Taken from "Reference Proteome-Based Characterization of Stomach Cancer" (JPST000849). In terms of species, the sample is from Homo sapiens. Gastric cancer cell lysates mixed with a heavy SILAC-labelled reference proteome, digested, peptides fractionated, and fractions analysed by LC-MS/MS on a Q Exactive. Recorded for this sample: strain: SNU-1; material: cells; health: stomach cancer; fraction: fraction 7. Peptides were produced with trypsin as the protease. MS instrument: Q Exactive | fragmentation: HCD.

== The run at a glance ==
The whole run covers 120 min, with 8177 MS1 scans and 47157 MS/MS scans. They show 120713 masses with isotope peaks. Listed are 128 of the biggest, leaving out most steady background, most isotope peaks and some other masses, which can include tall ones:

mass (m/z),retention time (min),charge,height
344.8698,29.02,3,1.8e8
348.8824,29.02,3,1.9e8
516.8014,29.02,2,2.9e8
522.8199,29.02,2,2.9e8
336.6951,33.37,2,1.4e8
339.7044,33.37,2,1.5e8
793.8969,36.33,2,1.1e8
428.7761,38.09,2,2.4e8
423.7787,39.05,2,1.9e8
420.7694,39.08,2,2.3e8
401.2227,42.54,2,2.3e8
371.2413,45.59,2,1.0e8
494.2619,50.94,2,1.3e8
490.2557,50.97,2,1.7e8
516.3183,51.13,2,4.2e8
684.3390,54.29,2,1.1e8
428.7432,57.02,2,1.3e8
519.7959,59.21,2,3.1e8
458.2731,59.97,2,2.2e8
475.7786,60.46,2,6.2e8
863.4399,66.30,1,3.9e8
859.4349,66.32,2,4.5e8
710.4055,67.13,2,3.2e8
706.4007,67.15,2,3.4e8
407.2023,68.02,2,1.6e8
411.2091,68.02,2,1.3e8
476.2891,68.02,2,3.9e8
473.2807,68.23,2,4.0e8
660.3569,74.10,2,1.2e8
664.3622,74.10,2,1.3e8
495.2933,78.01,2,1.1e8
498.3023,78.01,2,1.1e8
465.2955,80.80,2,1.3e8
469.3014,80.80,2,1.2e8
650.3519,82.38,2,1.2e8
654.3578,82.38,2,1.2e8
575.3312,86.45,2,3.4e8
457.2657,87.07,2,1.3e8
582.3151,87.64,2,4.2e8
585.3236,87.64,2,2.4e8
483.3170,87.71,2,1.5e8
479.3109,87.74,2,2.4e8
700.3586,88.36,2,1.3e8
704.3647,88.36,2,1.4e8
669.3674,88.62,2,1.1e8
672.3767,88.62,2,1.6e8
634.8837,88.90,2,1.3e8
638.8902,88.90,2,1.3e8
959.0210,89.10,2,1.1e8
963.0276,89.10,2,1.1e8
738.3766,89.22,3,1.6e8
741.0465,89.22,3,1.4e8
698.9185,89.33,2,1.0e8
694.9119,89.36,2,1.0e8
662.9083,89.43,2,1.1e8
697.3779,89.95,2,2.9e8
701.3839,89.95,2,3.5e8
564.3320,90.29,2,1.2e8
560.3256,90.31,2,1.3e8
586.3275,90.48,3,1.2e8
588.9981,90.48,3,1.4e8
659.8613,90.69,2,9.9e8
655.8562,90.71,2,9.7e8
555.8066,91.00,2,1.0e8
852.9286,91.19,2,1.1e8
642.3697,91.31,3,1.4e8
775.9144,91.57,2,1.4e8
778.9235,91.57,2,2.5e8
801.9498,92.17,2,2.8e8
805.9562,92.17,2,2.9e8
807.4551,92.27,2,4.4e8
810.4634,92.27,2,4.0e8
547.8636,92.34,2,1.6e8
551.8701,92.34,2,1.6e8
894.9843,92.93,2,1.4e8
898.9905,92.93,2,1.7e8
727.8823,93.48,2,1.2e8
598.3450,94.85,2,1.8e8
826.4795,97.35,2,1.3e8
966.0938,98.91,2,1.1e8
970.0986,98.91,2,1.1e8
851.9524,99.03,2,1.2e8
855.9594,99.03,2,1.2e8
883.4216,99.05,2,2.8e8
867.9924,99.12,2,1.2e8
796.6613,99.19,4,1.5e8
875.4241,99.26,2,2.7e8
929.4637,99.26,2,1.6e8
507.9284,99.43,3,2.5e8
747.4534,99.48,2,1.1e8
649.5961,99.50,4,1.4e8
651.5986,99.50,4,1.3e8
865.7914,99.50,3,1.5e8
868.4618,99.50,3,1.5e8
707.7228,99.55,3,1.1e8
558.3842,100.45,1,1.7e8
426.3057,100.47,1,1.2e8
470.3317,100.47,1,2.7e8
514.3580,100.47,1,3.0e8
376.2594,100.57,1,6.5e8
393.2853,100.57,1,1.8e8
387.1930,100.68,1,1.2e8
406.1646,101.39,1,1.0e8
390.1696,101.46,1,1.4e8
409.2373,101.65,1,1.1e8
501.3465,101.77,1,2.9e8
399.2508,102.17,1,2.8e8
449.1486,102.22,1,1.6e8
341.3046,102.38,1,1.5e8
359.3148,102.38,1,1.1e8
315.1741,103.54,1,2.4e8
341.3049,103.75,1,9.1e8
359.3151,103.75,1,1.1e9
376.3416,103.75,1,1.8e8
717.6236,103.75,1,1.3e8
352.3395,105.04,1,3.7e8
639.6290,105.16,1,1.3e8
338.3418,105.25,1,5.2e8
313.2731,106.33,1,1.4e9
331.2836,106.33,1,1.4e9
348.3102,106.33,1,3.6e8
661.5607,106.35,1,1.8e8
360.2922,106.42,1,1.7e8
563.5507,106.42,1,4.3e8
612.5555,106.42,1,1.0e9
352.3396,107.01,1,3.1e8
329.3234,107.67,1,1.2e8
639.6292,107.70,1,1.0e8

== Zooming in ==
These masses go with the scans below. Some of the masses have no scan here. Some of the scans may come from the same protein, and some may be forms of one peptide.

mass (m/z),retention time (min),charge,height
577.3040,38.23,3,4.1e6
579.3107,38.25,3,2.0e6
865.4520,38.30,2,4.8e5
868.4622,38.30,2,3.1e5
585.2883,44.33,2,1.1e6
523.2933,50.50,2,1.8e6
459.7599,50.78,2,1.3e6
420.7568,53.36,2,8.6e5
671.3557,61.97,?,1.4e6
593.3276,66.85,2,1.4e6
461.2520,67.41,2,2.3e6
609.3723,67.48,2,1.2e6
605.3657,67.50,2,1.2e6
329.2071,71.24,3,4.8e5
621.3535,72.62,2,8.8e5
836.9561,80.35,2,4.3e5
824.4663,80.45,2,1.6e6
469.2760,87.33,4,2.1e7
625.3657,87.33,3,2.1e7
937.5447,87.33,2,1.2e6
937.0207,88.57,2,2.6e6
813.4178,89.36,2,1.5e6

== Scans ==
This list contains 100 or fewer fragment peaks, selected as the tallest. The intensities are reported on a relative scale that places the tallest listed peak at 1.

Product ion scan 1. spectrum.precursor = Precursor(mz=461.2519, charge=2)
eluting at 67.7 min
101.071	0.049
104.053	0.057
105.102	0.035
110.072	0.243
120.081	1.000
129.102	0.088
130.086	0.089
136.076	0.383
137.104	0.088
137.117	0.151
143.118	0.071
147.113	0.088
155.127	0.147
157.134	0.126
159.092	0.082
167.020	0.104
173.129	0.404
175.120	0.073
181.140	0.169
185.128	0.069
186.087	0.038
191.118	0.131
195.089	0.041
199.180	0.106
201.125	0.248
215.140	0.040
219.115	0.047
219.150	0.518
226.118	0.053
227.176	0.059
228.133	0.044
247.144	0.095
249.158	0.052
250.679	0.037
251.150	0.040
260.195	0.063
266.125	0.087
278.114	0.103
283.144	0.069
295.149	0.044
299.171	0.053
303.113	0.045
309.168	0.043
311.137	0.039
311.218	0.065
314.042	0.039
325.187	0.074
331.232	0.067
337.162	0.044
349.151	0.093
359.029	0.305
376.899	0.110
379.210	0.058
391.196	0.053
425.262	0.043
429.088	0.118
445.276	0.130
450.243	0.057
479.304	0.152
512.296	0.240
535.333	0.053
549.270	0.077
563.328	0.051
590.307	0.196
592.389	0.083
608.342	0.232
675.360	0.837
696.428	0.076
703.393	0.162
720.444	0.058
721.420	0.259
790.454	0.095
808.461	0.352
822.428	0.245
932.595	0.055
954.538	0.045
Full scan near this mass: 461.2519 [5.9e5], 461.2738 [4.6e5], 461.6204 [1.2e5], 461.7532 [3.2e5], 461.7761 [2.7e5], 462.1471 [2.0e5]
Assignments:
* 181.14 = y1 +R[Label:13C(6)]
* 425.26 = y3 +LM
* 512.30 = y4 +S
* 675.36 = y5 +Y
* 822.43 = y6 +F
* 247.14 = b2 +VF
* 219.15 = a2
* 104.05 = Imm-M
* 120.08 = Imm-F
* 136.08 = Imm-Y
Peptide candidates:
- VFYSLMR[Label:13C(6)] - 99%

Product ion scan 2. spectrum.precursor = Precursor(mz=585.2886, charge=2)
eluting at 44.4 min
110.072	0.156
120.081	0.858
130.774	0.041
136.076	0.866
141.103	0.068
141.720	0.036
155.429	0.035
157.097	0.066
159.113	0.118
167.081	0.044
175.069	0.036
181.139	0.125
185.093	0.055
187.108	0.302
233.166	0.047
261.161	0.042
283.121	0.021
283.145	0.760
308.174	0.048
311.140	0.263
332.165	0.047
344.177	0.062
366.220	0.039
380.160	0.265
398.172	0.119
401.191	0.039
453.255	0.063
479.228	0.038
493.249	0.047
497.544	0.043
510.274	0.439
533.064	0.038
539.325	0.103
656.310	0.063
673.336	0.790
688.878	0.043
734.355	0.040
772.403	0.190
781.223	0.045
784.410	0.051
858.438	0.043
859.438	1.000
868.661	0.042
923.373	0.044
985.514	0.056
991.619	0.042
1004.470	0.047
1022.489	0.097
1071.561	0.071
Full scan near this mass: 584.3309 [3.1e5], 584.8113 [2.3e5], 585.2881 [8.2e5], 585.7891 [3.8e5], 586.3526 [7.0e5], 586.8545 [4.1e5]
Assignments:
* 181.14 = y1 +R[Label:13C(6)]
* 366.22 = y3 +GQ
* 453.26 = y4 +S
* 510.27 = y5 +G
* 673.34 = y6 +Y
* 772.40 = y7 +V
* 859.44 = y8 +S
* 311.14 = b2 +FY
* 398.17 = b3 +S
* 493.25 = y5-NH3
* 656.31 = y6-NH3
* 380.16 = b3-H2O
* 479.23 = b4-H2O
* 283.15 = a2
* 159.11 = internal-SV-CO
* 187.11 = internal-SV
* 120.08 = Imm-F
* 136.08 = Imm-Y
Peptide candidates:
- FYSVYGSGQR[Label:13C(6)] - 99%

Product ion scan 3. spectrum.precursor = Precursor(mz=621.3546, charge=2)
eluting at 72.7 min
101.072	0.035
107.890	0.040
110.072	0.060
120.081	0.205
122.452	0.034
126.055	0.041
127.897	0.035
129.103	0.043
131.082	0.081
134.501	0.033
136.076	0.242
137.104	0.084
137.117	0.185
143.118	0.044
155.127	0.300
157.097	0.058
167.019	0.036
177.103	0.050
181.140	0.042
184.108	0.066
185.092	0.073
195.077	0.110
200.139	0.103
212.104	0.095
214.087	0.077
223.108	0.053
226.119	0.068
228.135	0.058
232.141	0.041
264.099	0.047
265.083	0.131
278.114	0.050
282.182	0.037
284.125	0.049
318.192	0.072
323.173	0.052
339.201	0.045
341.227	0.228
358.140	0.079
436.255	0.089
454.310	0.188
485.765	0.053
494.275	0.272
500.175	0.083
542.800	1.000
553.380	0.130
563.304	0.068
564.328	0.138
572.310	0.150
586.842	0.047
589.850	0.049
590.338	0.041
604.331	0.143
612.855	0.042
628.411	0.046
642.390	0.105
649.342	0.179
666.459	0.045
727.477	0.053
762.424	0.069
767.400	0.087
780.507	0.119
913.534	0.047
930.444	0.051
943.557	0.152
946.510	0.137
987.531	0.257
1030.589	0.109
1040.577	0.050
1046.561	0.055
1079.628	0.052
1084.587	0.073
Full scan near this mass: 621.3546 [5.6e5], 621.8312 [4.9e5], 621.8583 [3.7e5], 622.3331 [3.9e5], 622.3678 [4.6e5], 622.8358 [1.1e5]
Assignments:
* 155.13 = y1 +K[Label:13C(6)15N(2)]
* 341.23 = y3 +SV
* 454.31 = y4 +I
* 553.38 = y5 +V
* 666.46 = y6 +L
* 780.51 = y7 +N
* 943.56 = y8 +Y
* 1030.59 = y9 +S
* 564.33 = y10^2+ +P
* 212.10 = b2 +NP
* 137.12 = y1-H2O
* 195.08 = b2-NH3
* 184.11 = a2
* 136.08 = Imm-Y
Peptide candidates:
- NPSYNLVISVK[Label:13C(6)15N(2)] - 99%

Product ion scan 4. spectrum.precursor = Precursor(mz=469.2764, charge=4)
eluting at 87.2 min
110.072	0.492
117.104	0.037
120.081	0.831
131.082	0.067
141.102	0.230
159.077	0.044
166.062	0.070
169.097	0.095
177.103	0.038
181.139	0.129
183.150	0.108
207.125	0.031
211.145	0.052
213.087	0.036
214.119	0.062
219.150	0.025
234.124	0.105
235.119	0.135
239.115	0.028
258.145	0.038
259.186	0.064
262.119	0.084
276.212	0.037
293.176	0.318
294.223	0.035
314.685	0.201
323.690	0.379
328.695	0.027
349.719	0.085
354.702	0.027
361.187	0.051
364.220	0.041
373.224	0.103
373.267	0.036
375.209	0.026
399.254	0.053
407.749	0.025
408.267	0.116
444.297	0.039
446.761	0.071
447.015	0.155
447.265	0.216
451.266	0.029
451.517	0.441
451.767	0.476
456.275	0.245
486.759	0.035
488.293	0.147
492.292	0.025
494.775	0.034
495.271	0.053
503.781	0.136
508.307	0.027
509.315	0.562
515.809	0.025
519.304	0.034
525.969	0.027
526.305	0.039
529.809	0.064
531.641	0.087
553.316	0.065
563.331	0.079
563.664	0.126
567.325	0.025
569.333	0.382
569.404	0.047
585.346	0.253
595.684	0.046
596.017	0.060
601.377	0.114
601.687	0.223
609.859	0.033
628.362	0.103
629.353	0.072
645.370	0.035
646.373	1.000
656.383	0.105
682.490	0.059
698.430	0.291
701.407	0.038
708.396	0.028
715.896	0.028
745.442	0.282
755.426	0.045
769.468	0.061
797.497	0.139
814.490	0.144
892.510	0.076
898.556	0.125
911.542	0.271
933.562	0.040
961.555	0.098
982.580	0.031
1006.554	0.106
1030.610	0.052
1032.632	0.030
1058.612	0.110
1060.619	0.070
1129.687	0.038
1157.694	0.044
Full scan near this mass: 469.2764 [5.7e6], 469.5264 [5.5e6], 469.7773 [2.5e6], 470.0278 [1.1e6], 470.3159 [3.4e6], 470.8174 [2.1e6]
Assignments:
* 181.14 = y1 +R[Label:13C(6)]
* 294.22 = y2 +L
* 408.27 = y3 +N
* 509.32 = y4 +T
* 646.37 = y5 +H
* 323.69 = y5^2+
* 745.44 = y6 +V
* 373.22 = y6^2+
* 892.51 = y7 +F
* 446.76 = y7^2+
* 1006.55 = y8 +N
* 503.78 = y8^2+
* 553.32 = y9^2+ +V
* 609.86 = y10^2+ +I
* 715.90 = y12^2+ +PD
* 531.64 = y13^3+ +R[Label:13C(6)]
* 569.33 = y14^3+ +I
* 601.69 = y15^3+ +P
* 451.52 = y15^4+
* 169.10 = b2 +AP
* 656.38 = b6
* 328.70 = b6^2+
* 769.47 = b7 +I
* 982.58 = b9 +VN
* 276.21 = y2-H2O
* 492.29 = y4-NH3
* 628.36 = y5-H2O
* 629.35 = y5-NH3
* 314.69 = y5-H2O^2+
* 364.22 = y6-H2O^2+
* 494.78 = y8-H2O^2+
* 495.27 = y8-NH3^2+
* 141.10 = a2
* 183.15 = internal-PI-CO
* 211.15 = internal-PI
* 213.09 = internal-PD
* 214.12 = internal-VN
* 234.12 = internal-NF-CO
* 239.12 = internal-HT
* 262.12 = internal-NF
* 361.19 = internal-VNF
* 373.27 = internal-PIR[Label:13C(6)]
* 375.21 = internal-R[Label:13C(6)]PD
* 488.29 = internal-IR[Label:13C(6)]PD
* 585.35 = internal-PIR[Label:13C(6)]PD
* 698.43 = internal-PIR[Label:13C(6)]PDI
* 110.07 = Imm-H
* 120.08 = Imm-F
* 451.77 = y15^4+ iso1
Peptide candidates:
- APIR[Label:13C(6)]PDIVNFVHTNLR[Label:13C(6)] - 99%

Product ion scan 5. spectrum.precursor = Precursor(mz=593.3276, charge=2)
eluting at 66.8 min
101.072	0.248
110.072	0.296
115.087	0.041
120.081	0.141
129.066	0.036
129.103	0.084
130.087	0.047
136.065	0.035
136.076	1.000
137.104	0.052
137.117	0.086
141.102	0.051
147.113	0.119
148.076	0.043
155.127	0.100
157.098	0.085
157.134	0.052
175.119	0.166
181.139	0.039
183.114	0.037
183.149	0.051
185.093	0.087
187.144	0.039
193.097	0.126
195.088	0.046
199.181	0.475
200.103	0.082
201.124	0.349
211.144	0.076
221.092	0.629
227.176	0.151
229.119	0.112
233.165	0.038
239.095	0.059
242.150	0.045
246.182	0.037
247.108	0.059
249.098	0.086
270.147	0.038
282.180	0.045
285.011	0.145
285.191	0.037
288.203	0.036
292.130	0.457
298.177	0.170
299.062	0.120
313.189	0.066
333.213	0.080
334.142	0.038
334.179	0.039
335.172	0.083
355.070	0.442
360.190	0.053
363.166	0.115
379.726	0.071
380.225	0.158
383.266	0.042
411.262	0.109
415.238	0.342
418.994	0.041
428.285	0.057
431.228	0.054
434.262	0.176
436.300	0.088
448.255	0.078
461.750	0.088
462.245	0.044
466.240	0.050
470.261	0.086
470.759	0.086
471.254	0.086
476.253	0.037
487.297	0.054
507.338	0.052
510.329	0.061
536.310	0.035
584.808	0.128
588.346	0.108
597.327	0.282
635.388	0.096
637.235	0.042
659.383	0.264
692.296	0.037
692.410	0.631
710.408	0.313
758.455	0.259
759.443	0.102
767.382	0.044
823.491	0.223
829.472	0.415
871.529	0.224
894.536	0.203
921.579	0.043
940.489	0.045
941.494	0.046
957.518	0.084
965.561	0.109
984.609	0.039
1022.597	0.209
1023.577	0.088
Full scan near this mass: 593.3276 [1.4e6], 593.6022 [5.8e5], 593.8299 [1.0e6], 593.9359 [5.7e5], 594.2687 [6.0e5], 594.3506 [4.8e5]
Assignments:
* 147.11 = y1 +K
* 246.18 = y2 +V
* 333.21 = y3 +S
* 434.26 = y4 +T
* 597.33 = y5 +Y
* 710.41 = y6 +I
* 823.49 = y7 +L
* 894.54 = y8 +A
* 965.56 = y9 +A
* 1022.60 = y10 +G
* 221.09 = b2 +YG
* 292.13 = b3 +A
* 363.17 = b4 +A
* 476.25 = b5 +L
* 940.49 = b9
* 129.10 = y1-H2O
* 130.09 = y1-NH3
* 692.41 = y6-H2O
* 193.10 = a2
* 335.17 = a4
* 448.26 = a5
* 584.81 = p-NH3^2+
* 200.10 = internal-GAA
* 313.19 = internal-GAAL
* 136.08 = Imm-Y
* 941.49 = b9 iso1
Peptide candidates:
- YGAALIYTSVK - 99%

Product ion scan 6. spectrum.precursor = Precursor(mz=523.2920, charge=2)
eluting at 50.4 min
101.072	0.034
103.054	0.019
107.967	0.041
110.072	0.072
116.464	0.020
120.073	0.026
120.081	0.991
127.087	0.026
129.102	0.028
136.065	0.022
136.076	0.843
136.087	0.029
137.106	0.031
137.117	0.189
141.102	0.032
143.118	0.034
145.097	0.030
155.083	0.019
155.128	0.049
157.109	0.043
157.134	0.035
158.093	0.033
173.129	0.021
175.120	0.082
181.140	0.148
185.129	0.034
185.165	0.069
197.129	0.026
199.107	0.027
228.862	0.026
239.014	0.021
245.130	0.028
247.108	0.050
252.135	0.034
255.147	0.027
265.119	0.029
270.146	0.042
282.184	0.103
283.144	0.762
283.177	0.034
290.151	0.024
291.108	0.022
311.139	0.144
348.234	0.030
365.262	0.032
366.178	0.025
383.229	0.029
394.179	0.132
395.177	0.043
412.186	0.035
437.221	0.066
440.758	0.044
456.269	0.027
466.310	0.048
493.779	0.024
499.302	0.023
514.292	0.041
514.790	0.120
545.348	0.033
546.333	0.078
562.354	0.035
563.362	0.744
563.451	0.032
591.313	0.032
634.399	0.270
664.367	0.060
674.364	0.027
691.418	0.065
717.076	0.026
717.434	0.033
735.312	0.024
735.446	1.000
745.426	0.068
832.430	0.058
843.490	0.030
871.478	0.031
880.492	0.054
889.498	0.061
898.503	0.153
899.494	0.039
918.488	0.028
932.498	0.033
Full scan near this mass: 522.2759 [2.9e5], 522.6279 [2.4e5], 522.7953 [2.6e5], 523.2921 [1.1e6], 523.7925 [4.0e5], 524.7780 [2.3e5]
Assignments:
* 181.14 = y1 +R[Label:13C(6)]
* 365.26 = y3 +AI
* 466.31 = y4 +T
* 563.36 = y5 +P
* 282.18 = y5^2+
* 634.40 = y6 +A
* 735.45 = y7 +T
* 898.50 = y8 +Y
* 311.14 = b2 +FY
* 412.19 = b3 +T
* 348.23 = y3-NH3
* 545.35 = y5-H2O
* 546.33 = y5-NH3
* 717.43 = y7-H2O
* 880.49 = y8-H2O
* 440.76 = y8-H2O^2+
* 394.18 = b3-H2O
* 283.14 = a2
* 514.29 = p-H2O^2+
* 157.13 = internal-AI-CO
* 185.13 = internal-AI
* 199.11 = internal-PT
* 247.11 = internal-YT-H2O
* 252.14 = internal-TAP-H2O
* 265.12 = internal-YT
* 270.15 = internal-TAP
* 383.23 = internal-PTAI
* 120.08 = Imm-F
* 136.08 = Imm-Y
Peptide candidates:
- FYTAPTAIR[Label:13C(6)] - 99%

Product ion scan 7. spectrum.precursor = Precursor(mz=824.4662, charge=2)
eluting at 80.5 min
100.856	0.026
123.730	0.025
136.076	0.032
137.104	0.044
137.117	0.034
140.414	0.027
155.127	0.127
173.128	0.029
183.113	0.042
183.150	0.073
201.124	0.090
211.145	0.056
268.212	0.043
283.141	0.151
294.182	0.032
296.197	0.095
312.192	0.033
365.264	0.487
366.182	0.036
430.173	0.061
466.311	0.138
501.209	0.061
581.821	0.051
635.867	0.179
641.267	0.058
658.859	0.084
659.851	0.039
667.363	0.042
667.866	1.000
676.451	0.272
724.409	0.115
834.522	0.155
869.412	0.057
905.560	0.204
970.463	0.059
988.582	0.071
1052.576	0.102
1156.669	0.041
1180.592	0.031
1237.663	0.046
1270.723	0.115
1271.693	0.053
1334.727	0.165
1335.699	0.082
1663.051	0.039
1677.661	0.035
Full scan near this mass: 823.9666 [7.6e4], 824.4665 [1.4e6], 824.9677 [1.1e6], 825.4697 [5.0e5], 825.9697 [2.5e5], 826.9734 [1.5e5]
Assignments:
* 155.13 = y1 +K[Label:13C(6)15N(2)]
* 268.21 = y2 +L
* 365.26 = y3 +P
* 466.31 = y4 +T
* 676.45 = y6 +PI
* 834.52 = y8 +GT
* 905.56 = y9 +A
* 1237.66 = y12 +GQM[Oxidation]
* 1334.73 = y13 +P
* 667.87 = y13^2+
* 724.41 = y14^2+ +L
* 201.12 = b2 +IS
* 137.12 = y1-H2O
* 581.82 = y11-H2O^2+
* 1270.72 = y13-CH4SO
* 635.87 = y13-CH4SO^2+
* 658.86 = y13-H2O^2+
* 183.11 = b2-H2O
* 296.20 = b3-H2O
* 173.13 = a2
* 183.15 = internal-LP-CO
* 211.15 = internal-LP
* 283.14 = internal-PGQ
* 294.18 = internal-TPI-H2O
* 312.19 = internal-TPI
* 430.17 = internal-PGQM[Oxidation]
Peptide candidates:
- ISLPGQM[Oxidation]AGTPITPLK[Label:13C(6)15N(2)] - 99%

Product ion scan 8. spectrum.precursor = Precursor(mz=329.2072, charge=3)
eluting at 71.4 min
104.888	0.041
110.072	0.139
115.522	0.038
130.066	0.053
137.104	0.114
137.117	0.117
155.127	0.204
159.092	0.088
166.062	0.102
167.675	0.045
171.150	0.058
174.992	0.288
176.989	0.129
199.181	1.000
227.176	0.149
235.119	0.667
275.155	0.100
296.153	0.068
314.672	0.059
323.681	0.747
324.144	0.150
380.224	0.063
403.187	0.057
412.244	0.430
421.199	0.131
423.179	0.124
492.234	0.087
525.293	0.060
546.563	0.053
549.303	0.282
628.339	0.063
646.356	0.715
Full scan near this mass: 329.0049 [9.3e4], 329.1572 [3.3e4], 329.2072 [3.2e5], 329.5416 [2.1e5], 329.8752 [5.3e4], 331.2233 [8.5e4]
Assignments:
* 155.13 = y1 +K[Label:13C(6)15N(2)]
* 412.24 = y3 +WA
* 549.30 = y4 +H
* 275.16 = y4^2+
* 646.36 = y5 +P
* 323.68 = y5^2+
* 380.22 = y6^2+ +L
* 227.18 = b2 +LL
* 137.12 = y1-H2O
* 199.18 = a2
* 235.12 = internal-PH
* 296.15 = internal-HW-CO
* 324.14 = internal-HW
* 421.20 = internal-PHW
* 492.23 = internal-PHWA
* 110.07 = Imm-H
* 159.09 = Imm-W
Peptide candidates:
- LLLPHWAK[Label:13C(6)15N(2)] - 99%

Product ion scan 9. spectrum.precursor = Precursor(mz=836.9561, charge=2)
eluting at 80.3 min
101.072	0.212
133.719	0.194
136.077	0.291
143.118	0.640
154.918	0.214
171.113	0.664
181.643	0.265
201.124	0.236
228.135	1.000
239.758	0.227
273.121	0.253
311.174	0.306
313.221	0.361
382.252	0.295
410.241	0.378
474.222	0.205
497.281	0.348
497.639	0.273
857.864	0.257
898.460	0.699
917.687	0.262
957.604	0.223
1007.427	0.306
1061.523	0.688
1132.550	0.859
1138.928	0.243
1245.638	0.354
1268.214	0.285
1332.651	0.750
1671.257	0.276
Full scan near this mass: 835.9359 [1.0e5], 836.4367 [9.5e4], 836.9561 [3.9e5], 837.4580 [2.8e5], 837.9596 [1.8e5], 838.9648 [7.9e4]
Assignments:
* 382.25 = y3 +VQK[Label:13C(6)15N(2)]
* 497.28 = y4 +D
* 898.46 = y8
* 1061.52 = y9 +Y
* 1132.55 = y10 +A
* 1245.64 = y11 +L
* 171.11 = b2 +VA
* 228.14 = b3 +G
* 410.24 = b5-H2O
* 143.12 = a2
* 101.07 = Imm-Q
* 136.08 = Imm-Y
Peptide candidates:
- VAGISLAYSSVQDVQK[Label:13C(6)15N(2)] - 99%

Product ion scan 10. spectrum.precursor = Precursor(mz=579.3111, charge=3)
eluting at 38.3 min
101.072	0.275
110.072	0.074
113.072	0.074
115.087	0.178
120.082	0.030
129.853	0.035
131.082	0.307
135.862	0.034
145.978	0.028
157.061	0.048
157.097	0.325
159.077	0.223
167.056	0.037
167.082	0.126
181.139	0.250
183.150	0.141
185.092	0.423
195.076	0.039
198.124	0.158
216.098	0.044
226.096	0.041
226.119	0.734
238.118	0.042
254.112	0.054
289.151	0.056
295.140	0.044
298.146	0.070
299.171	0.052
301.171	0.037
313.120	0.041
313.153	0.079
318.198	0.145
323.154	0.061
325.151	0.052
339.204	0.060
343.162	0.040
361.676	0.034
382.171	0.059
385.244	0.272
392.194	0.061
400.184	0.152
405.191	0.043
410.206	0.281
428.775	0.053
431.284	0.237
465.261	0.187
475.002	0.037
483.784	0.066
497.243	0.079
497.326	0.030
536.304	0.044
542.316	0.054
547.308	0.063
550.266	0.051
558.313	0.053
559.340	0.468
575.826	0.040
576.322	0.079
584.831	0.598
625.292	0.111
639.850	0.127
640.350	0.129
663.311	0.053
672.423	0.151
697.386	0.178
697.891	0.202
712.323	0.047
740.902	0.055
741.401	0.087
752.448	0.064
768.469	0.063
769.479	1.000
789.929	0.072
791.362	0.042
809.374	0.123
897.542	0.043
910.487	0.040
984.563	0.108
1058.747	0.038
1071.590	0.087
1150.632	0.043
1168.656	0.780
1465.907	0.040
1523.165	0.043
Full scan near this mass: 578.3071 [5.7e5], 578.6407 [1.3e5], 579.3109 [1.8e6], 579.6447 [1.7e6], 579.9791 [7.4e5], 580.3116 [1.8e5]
Assignments:
* 181.14 = y1 +R[Label:13C(6)]
* 318.20 = y2 +H
* 431.28 = y3 +I
* 559.34 = y4 +Q
* 672.42 = y5 +L
* 769.48 = y6 +P
* 385.24 = y6^2+
* 897.54 = y7 +Q
* 984.56 = y8 +S
* 536.30 = y9^2+ +S
* 1168.66 = y10 +P
* 584.83 = y10^2+
* 697.39 = y12^2+ +PQ
* 740.90 = y13^2+ +S
* 159.08 = b2 +AS
* 343.16 = b4 +PS
* 301.17 = y2-NH3
* 542.32 = y4-NH3
* 752.45 = y6-NH3
* 483.78 = y8-H2O^2+
* 575.83 = y10-H2O^2+
* 576.32 = y10-NH3^2+
* 639.85 = y11-H2O^2+
* 640.35 = y11-NH3^2+
* 238.12 = b3-H2O
* 325.15 = b4-H2O
* 550.27 = b6-H2O
* 131.08 = a2
* 157.10 = internal-SP-CO
* 167.08 = internal-SP-H2O
* 185.09 = internal-SP
* 198.12 = internal-PQ-CO
* 216.10 = internal-SQ
* 226.12 = internal-PQ
* 295.14 = internal-SPQ-H2O
* 313.15 = internal-SPQ
* 339.20 = internal-QPL
* 400.18 = internal-QPSS
* 410.21 = internal-PSPQ
* 625.29 = internal-PQPSSQ
* 101.07 = Imm-Q
* 110.07 = Imm-H
* 697.89 = y12^2+ iso1
* 741.40 = y13^2+ iso1
Peptide candidates:
- ASPSPQPSSQPLQIHR[Label:13C(6)] - 99%

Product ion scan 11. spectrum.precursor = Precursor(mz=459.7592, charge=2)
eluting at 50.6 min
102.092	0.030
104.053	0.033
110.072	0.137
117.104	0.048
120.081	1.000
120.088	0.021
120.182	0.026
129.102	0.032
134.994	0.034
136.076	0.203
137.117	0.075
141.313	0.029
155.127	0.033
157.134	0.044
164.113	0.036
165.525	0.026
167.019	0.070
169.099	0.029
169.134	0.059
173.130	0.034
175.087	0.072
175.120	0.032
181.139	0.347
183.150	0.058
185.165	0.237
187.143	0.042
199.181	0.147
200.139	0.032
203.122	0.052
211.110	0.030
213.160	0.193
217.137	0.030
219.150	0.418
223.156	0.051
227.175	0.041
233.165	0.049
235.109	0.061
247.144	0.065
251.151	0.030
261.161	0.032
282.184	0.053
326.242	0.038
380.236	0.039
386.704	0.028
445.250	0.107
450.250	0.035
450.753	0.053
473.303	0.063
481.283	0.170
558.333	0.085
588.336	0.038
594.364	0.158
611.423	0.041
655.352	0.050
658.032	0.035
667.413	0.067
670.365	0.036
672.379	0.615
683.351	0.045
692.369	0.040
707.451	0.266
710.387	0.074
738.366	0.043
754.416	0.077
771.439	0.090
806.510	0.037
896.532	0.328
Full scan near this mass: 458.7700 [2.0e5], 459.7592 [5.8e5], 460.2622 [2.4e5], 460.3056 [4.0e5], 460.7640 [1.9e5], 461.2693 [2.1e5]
Assignments:
* 181.14 = y1 +R[Label:13C(6)]
* 282.18 = y2 +T
* 445.25 = y3 +Y
* 558.33 = y4 +L
* 672.38 = y5 +N
* 771.44 = y6 +V
* 247.14 = b2 +FV
* 164.11 = y1-NH3
* 655.35 = y5-NH3
* 754.42 = y6-NH3
* 219.15 = a2
* 450.75 = p-H2O^2+
* 120.08 = Imm-F
* 136.08 = Imm-Y
Peptide candidates:
- FVNLYTR[Label:13C(6)] - 99%

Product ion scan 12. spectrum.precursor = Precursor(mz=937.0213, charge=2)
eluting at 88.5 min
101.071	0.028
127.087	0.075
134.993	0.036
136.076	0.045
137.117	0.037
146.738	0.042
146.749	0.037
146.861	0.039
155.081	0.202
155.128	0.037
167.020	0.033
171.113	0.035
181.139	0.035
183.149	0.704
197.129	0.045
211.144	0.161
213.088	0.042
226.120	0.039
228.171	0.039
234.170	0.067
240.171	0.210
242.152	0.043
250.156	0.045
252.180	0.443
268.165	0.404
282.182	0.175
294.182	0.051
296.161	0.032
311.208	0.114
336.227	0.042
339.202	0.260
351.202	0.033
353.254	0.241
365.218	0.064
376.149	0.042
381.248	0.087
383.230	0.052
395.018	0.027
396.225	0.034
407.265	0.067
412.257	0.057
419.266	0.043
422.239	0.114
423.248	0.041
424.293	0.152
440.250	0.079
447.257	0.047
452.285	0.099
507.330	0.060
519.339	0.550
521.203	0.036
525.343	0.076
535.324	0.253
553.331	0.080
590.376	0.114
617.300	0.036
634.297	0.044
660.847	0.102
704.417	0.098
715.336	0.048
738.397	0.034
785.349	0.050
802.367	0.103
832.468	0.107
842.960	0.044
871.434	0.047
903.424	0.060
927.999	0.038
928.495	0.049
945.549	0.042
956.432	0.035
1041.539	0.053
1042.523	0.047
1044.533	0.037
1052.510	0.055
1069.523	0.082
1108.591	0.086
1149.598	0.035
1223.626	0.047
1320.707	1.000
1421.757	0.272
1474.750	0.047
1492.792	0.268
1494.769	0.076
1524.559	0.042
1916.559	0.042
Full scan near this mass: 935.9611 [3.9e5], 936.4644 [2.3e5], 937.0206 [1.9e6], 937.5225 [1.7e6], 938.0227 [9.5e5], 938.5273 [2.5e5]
Assignments:
* 155.13 = y1 +K[Label:13C(6)15N(2)]
* 252.18 = y2 +P
* 519.34 = y5 +PGL
* 590.38 = y6 +A
* 704.42 = y7 +N
* 832.47 = y8 +Q
* 945.55 = y9 +I
* 1320.71 = y12 +PDY
* 660.85 = y12^2+
* 1421.76 = y13 +T
* 1492.79 = y14 +A
* 171.11 = b2 +IG
* 268.17 = b3 +P
* 381.25 = b4 +I
* 452.29 = b5 +A
* 553.33 = b6 +T
* 928.50 = b9 +PDY
* 137.12 = y1-H2O
* 234.17 = y2-H2O
* 738.40 = y14-NH3^2+
* 842.96 = y16-H2O^2+
* 250.16 = b3-H2O
* 535.32 = b6-H2O
* 240.17 = a3
* 353.25 = a4
* 424.29 = a5
* 525.34 = a6
* 928.00 = p-H2O^2+
* 127.09 = internal-GP-CO
* 155.08 = internal-GP
* 183.15 = internal-PI-CO
* 211.14 = internal-PI
* 213.09 = internal-PD
* 226.12 = internal-APG
* 242.15 = internal-IQ
* 282.18 = internal-PIA
* 339.20 = internal-GPIA
* 365.22 = internal-PGLP
* 376.15 = internal-PDY
* 383.23 = internal-PIAT
* 101.07 = Imm-Q
* 136.08 = Imm-Y
Peptide candidates:
- IGPIATPDYIQNAPGLPK[Label:13C(6)15N(2)] - 99%

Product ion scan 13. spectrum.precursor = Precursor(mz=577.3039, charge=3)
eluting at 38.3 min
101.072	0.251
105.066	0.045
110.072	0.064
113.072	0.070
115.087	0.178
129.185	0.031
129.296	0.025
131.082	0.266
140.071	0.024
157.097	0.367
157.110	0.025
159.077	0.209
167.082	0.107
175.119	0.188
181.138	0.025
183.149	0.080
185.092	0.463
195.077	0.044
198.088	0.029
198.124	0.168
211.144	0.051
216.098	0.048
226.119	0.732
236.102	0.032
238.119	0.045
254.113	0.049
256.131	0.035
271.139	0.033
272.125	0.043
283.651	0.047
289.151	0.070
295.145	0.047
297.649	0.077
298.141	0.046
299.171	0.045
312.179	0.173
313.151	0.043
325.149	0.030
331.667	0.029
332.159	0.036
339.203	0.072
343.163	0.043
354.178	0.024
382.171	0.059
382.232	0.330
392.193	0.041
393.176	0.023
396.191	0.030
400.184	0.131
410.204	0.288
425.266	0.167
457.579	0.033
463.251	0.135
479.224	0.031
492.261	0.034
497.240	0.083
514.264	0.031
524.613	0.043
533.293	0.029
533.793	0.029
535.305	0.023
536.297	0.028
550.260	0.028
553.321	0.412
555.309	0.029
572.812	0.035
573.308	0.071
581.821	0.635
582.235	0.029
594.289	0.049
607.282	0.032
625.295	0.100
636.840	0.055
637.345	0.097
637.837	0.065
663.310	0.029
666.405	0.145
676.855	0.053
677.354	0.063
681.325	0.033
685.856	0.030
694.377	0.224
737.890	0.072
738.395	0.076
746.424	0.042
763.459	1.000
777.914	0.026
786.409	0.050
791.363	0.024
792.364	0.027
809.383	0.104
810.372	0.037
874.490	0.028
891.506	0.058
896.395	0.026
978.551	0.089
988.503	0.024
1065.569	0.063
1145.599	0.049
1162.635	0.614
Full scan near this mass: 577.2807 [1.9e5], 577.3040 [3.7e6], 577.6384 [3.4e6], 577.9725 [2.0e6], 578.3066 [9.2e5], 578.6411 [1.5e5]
Against scan 10, the neutral mass is about 6.02 Da lighter. The peaks in common include scan 10's b2 and b4. Moved by the same mass: that scan's y1 to 175.12, y2 to 312.18, y3 to 425.27, y4 to 553.32, y5 to 666.41.
Assignments:
* 175.12 = y1 +R
* 312.18 = y2 +H
* 425.27 = y3 +I
* 553.32 = y4 +Q
* 666.41 = y5 +L
* 763.46 = y6 +P
* 382.23 = y6^2+
* 978.55 = y8 +SQ
* 533.29 = y9^2+ +S
* 1162.64 = y10 +P
* 581.82 = y10^2+
* 694.38 = y12^2+ +PQ
* 737.89 = y13^2+ +S
* 492.26 = y13^3+
* 524.61 = y14^3+ +P
* 159.08 = b2 +AS
* 256.13 = b3 +P
* 343.16 = b4 +S
* 157.11 = y1-H2O
* 536.30 = y4-NH3
* 746.42 = y6-NH3
* 874.49 = y7-NH3
* 1145.60 = y10-NH3
* 572.81 = y10-H2O^2+
* 573.31 = y10-NH3^2+
* 636.84 = y11-H2O^2+
* 637.35 = y11-NH3^2+
* 685.86 = y12-NH3^2+
* 777.91 = y14-NH3^2+
* 238.12 = b3-H2O
* 325.15 = b4-H2O
* 550.26 = b6-H2O
* 131.08 = a2
* 157.10 = internal-SP-CO
* 167.08 = internal-SP-H2O
* 183.15 = internal-PL-CO
* 185.09 = internal-SP
* 198.09 = internal-SQ-H2O
* 198.12 = internal-PQ-CO
* 211.14 = internal-PL
* 216.10 = internal-SQ
* 226.12 = internal-PQ
* 254.11 = internal-SPS-H2O
* 272.13 = internal-SPS
* 313.15 = internal-SPQ
* 339.20 = internal-QPL
* 400.18 = internal-QPSS
* 410.20 = internal-PSPQ
* 497.24 = internal-PQPSS
* 594.29 = internal-PSPQPS
* 625.30 = internal-PQPSSQ
* 101.07 = Imm-Q
* 110.07 = Imm-H
* 533.79 = y9^2+ iso1
* 738.40 = y13^2+ iso1
Peptide candidates:
- ASPSPQPSSQPLQIHR - 99%

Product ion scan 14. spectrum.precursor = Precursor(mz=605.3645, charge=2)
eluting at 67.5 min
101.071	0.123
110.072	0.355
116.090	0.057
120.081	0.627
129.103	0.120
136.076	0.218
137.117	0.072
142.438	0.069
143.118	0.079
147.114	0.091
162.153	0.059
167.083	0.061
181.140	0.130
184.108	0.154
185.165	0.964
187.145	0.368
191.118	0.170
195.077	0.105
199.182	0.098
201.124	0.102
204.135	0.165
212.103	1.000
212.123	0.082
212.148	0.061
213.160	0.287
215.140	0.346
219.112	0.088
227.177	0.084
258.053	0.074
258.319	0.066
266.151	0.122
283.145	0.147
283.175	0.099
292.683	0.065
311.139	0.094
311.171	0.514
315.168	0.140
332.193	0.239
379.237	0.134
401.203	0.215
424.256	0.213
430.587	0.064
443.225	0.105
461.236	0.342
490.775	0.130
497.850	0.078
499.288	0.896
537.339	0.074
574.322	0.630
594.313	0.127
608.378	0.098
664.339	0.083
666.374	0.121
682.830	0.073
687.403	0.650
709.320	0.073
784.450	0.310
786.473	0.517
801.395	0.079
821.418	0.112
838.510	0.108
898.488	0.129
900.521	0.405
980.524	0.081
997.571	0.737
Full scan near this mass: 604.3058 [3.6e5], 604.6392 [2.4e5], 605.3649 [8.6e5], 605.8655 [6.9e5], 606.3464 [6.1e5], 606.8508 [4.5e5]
Assignments:
* 147.11 = y1 +K
* 204.14 = y2 +G
* 332.19 = y3 +Q
* 461.24 = y4 +E
* 574.32 = y5 +L
* 687.40 = y6 +L
* 786.47 = y7 +V
* 900.52 = y8 +N
* 997.57 = y9 +P
* 499.29 = y9^2+
* 213.16 = b2 +IV
* 424.26 = b4 +PN
* 129.10 = y1-H2O
* 315.17 = y3-NH3
* 443.23 = y4-H2O
* 490.78 = y9-NH3^2+
* 185.17 = a2
* 184.11 = internal-PN-CO
* 199.18 = internal-LL-CO
* 212.10 = internal-PN
* 227.18 = internal-LL
* 311.17 = internal-VPN
* 537.34 = internal-PNVLL
* 101.07 = Imm-Q
Peptide candidates:
- IVPNVLLEQGK - 99%

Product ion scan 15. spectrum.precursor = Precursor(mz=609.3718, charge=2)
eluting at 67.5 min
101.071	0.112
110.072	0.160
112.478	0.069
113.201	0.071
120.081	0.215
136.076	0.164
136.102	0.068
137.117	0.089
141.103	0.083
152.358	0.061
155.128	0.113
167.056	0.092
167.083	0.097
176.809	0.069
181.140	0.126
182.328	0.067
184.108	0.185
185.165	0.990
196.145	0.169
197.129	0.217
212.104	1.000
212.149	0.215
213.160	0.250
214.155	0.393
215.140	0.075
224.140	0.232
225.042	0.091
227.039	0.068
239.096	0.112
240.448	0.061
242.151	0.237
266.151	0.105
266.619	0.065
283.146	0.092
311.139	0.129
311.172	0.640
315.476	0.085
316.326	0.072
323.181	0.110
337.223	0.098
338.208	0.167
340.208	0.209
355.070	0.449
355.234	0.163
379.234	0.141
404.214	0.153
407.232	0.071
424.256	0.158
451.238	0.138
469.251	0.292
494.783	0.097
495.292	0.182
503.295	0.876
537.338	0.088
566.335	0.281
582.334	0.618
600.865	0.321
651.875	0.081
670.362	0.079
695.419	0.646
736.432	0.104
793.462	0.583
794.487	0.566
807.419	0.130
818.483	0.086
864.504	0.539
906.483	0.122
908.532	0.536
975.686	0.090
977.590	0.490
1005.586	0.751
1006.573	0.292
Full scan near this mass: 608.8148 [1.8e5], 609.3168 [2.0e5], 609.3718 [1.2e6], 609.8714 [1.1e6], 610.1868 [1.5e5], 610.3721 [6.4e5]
Relative to scan 14, the neutral mass is about 8.01 Da heavier. The peaks in common include that scan's b2 and b4. Shifted by that mass: that scan's y1 to 155.13, y2 to 212.15, y3 to 340.21, y4 to 469.25, y5 to 582.33.
Assignments:
* 155.13 = y1 +K[Label:13C(6)15N(2)]
* 212.15 = y2 +G
* 340.21 = y3 +Q
* 469.25 = y4 +E
* 582.33 = y5 +L
* 695.42 = y6 +L
* 794.49 = y7 +V
* 908.53 = y8 +N
* 1005.59 = y9 +P
* 503.30 = y9^2+
* 213.16 = b2 +IV
* 424.26 = b4 +PN
* 137.12 = y1-H2O
* 323.18 = y3-NH3
* 451.24 = y4-H2O
* 494.78 = y9-NH3^2+
* 407.23 = b4-NH3
* 185.17 = a2
* 600.87 = p-NH3^2+
* 184.11 = internal-PN-CO
* 197.13 = internal-VP
* 212.10 = internal-PN
* 311.17 = internal-VPN
* 537.34 = internal-PNVLL
* 101.07 = Imm-Q
Peptide candidates:
- IVPNVLLEQGK[Label:13C(6)15N(2)] - 99%

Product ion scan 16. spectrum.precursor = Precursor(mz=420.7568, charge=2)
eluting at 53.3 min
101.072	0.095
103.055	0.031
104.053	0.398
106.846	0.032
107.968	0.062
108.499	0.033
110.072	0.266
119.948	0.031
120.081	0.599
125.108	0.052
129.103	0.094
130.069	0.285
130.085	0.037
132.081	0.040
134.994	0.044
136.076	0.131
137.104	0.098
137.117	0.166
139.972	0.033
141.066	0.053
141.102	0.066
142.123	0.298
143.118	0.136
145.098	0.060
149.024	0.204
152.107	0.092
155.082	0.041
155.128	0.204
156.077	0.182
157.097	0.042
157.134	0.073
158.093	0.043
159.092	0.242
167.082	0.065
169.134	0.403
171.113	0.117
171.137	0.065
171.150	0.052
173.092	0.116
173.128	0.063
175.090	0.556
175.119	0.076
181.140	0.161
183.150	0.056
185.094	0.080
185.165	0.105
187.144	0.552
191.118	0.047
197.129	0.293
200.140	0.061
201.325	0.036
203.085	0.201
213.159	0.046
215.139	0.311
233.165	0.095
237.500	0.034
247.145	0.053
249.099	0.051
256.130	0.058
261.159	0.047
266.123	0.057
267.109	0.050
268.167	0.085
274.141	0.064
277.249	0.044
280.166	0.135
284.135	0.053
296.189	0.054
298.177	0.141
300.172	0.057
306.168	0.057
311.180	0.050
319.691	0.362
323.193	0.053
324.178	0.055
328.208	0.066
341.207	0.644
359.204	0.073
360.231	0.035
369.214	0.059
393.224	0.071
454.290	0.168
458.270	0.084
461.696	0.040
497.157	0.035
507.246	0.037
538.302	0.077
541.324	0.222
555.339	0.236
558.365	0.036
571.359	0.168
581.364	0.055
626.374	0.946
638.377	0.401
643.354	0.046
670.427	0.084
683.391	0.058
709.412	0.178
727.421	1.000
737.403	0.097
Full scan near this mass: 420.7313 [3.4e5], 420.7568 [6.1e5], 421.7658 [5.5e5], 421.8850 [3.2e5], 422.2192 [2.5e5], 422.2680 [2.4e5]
Assignments:
* 155.13 = y1 +K[Label:13C(6)15N(2)]
* 341.21 = y2 +W
* 454.29 = y3 +I
* 555.34 = y4 +T
* 626.37 = y5 +A
* 727.42 = y6 +T
* 215.14 = b2 +LT
* 137.12 = y1-H2O
* 323.19 = y2-H2O
* 324.18 = y2-NH3
* 709.41 = y6-H2O
* 197.13 = b2-H2O
* 268.17 = b3-H2O
* 369.21 = b4-H2O
* 187.14 = a2
* 256.13 = internal-TAT-H2O
* 274.14 = internal-TAT
* 159.09 = Imm-W
Peptide candidates:
- LTATIWK[Label:13C(6)15N(2)] - 99%

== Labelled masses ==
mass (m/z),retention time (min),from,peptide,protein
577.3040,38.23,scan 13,ASPSPQPSSQPLQIHR,EML4
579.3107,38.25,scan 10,ASPSPQPSSQPLQIHR[Label:13C(6)],EML4
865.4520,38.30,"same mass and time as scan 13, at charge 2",ASPSPQPSSQPLQIHR,EML4
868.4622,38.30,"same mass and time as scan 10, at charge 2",ASPSPQPSSQPLQIHR[Label:13C(6)],EML4
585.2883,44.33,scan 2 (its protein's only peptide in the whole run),FYSVYGSGQR[Label:13C(6)],MRPS23 (rests on one peptide)
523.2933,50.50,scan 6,FYTAPTAIR[Label:13C(6)],ACSS2
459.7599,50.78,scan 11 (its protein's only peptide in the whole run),FVNLYTR[Label:13C(6)],TRIP4 (rests on one peptide)
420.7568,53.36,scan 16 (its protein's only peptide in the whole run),LTATIWK[Label:13C(6)15N(2)],NKRF (rests on one peptide)
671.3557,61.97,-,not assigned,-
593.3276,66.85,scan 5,YGAALIYTSVK,DYNC1LI1 (or a close relative)
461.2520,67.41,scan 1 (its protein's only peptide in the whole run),VFYSLMR[Label:13C(6)],EPHX1 (rests on one peptide)
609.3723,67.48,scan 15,IVPNVLLEQGK[Label:13C(6)15N(2)],CS
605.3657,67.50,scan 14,IVPNVLLEQGK,CS
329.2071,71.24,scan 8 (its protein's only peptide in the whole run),LLLPHWAK[Label:13C(6)15N(2)],GBA1 (rests on one peptide)
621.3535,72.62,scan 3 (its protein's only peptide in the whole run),NPSYNLVISVK[Label:13C(6)15N(2)],CDH17 (rests on one peptide)
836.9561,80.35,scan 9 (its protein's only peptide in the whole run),VAGISLAYSSVQDVQK[Label:13C(6)15N(2)],ADPRS (rests on one peptide)
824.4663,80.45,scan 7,ISLPGQM[Oxidation]AGTPITPLK[Label:13C(6)15N(2)],GORASP2
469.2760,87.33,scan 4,APIR[Label:13C(6)]PDIVNFVHTNLR[Label:13C(6)],RPL4
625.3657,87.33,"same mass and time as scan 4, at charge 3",APIR[Label:13C(6)]PDIVNFVHTNLR[Label:13C(6)],RPL4
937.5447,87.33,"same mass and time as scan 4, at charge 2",APIR[Label:13C(6)]PDIVNFVHTNLR[Label:13C(6)],RPL4
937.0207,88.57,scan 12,IGPIATPDYIQNAPGLPK[Label:13C(6)15N(2)],ACSS2
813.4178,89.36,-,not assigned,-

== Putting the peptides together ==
- Scans 6 and 12: 2 peptides of Acetyl-coenzyme A synthetase, cytoplasmic (ACSS2, Q9NR19). These scans cover residues 406-414 and 639-656 of its 701 residues.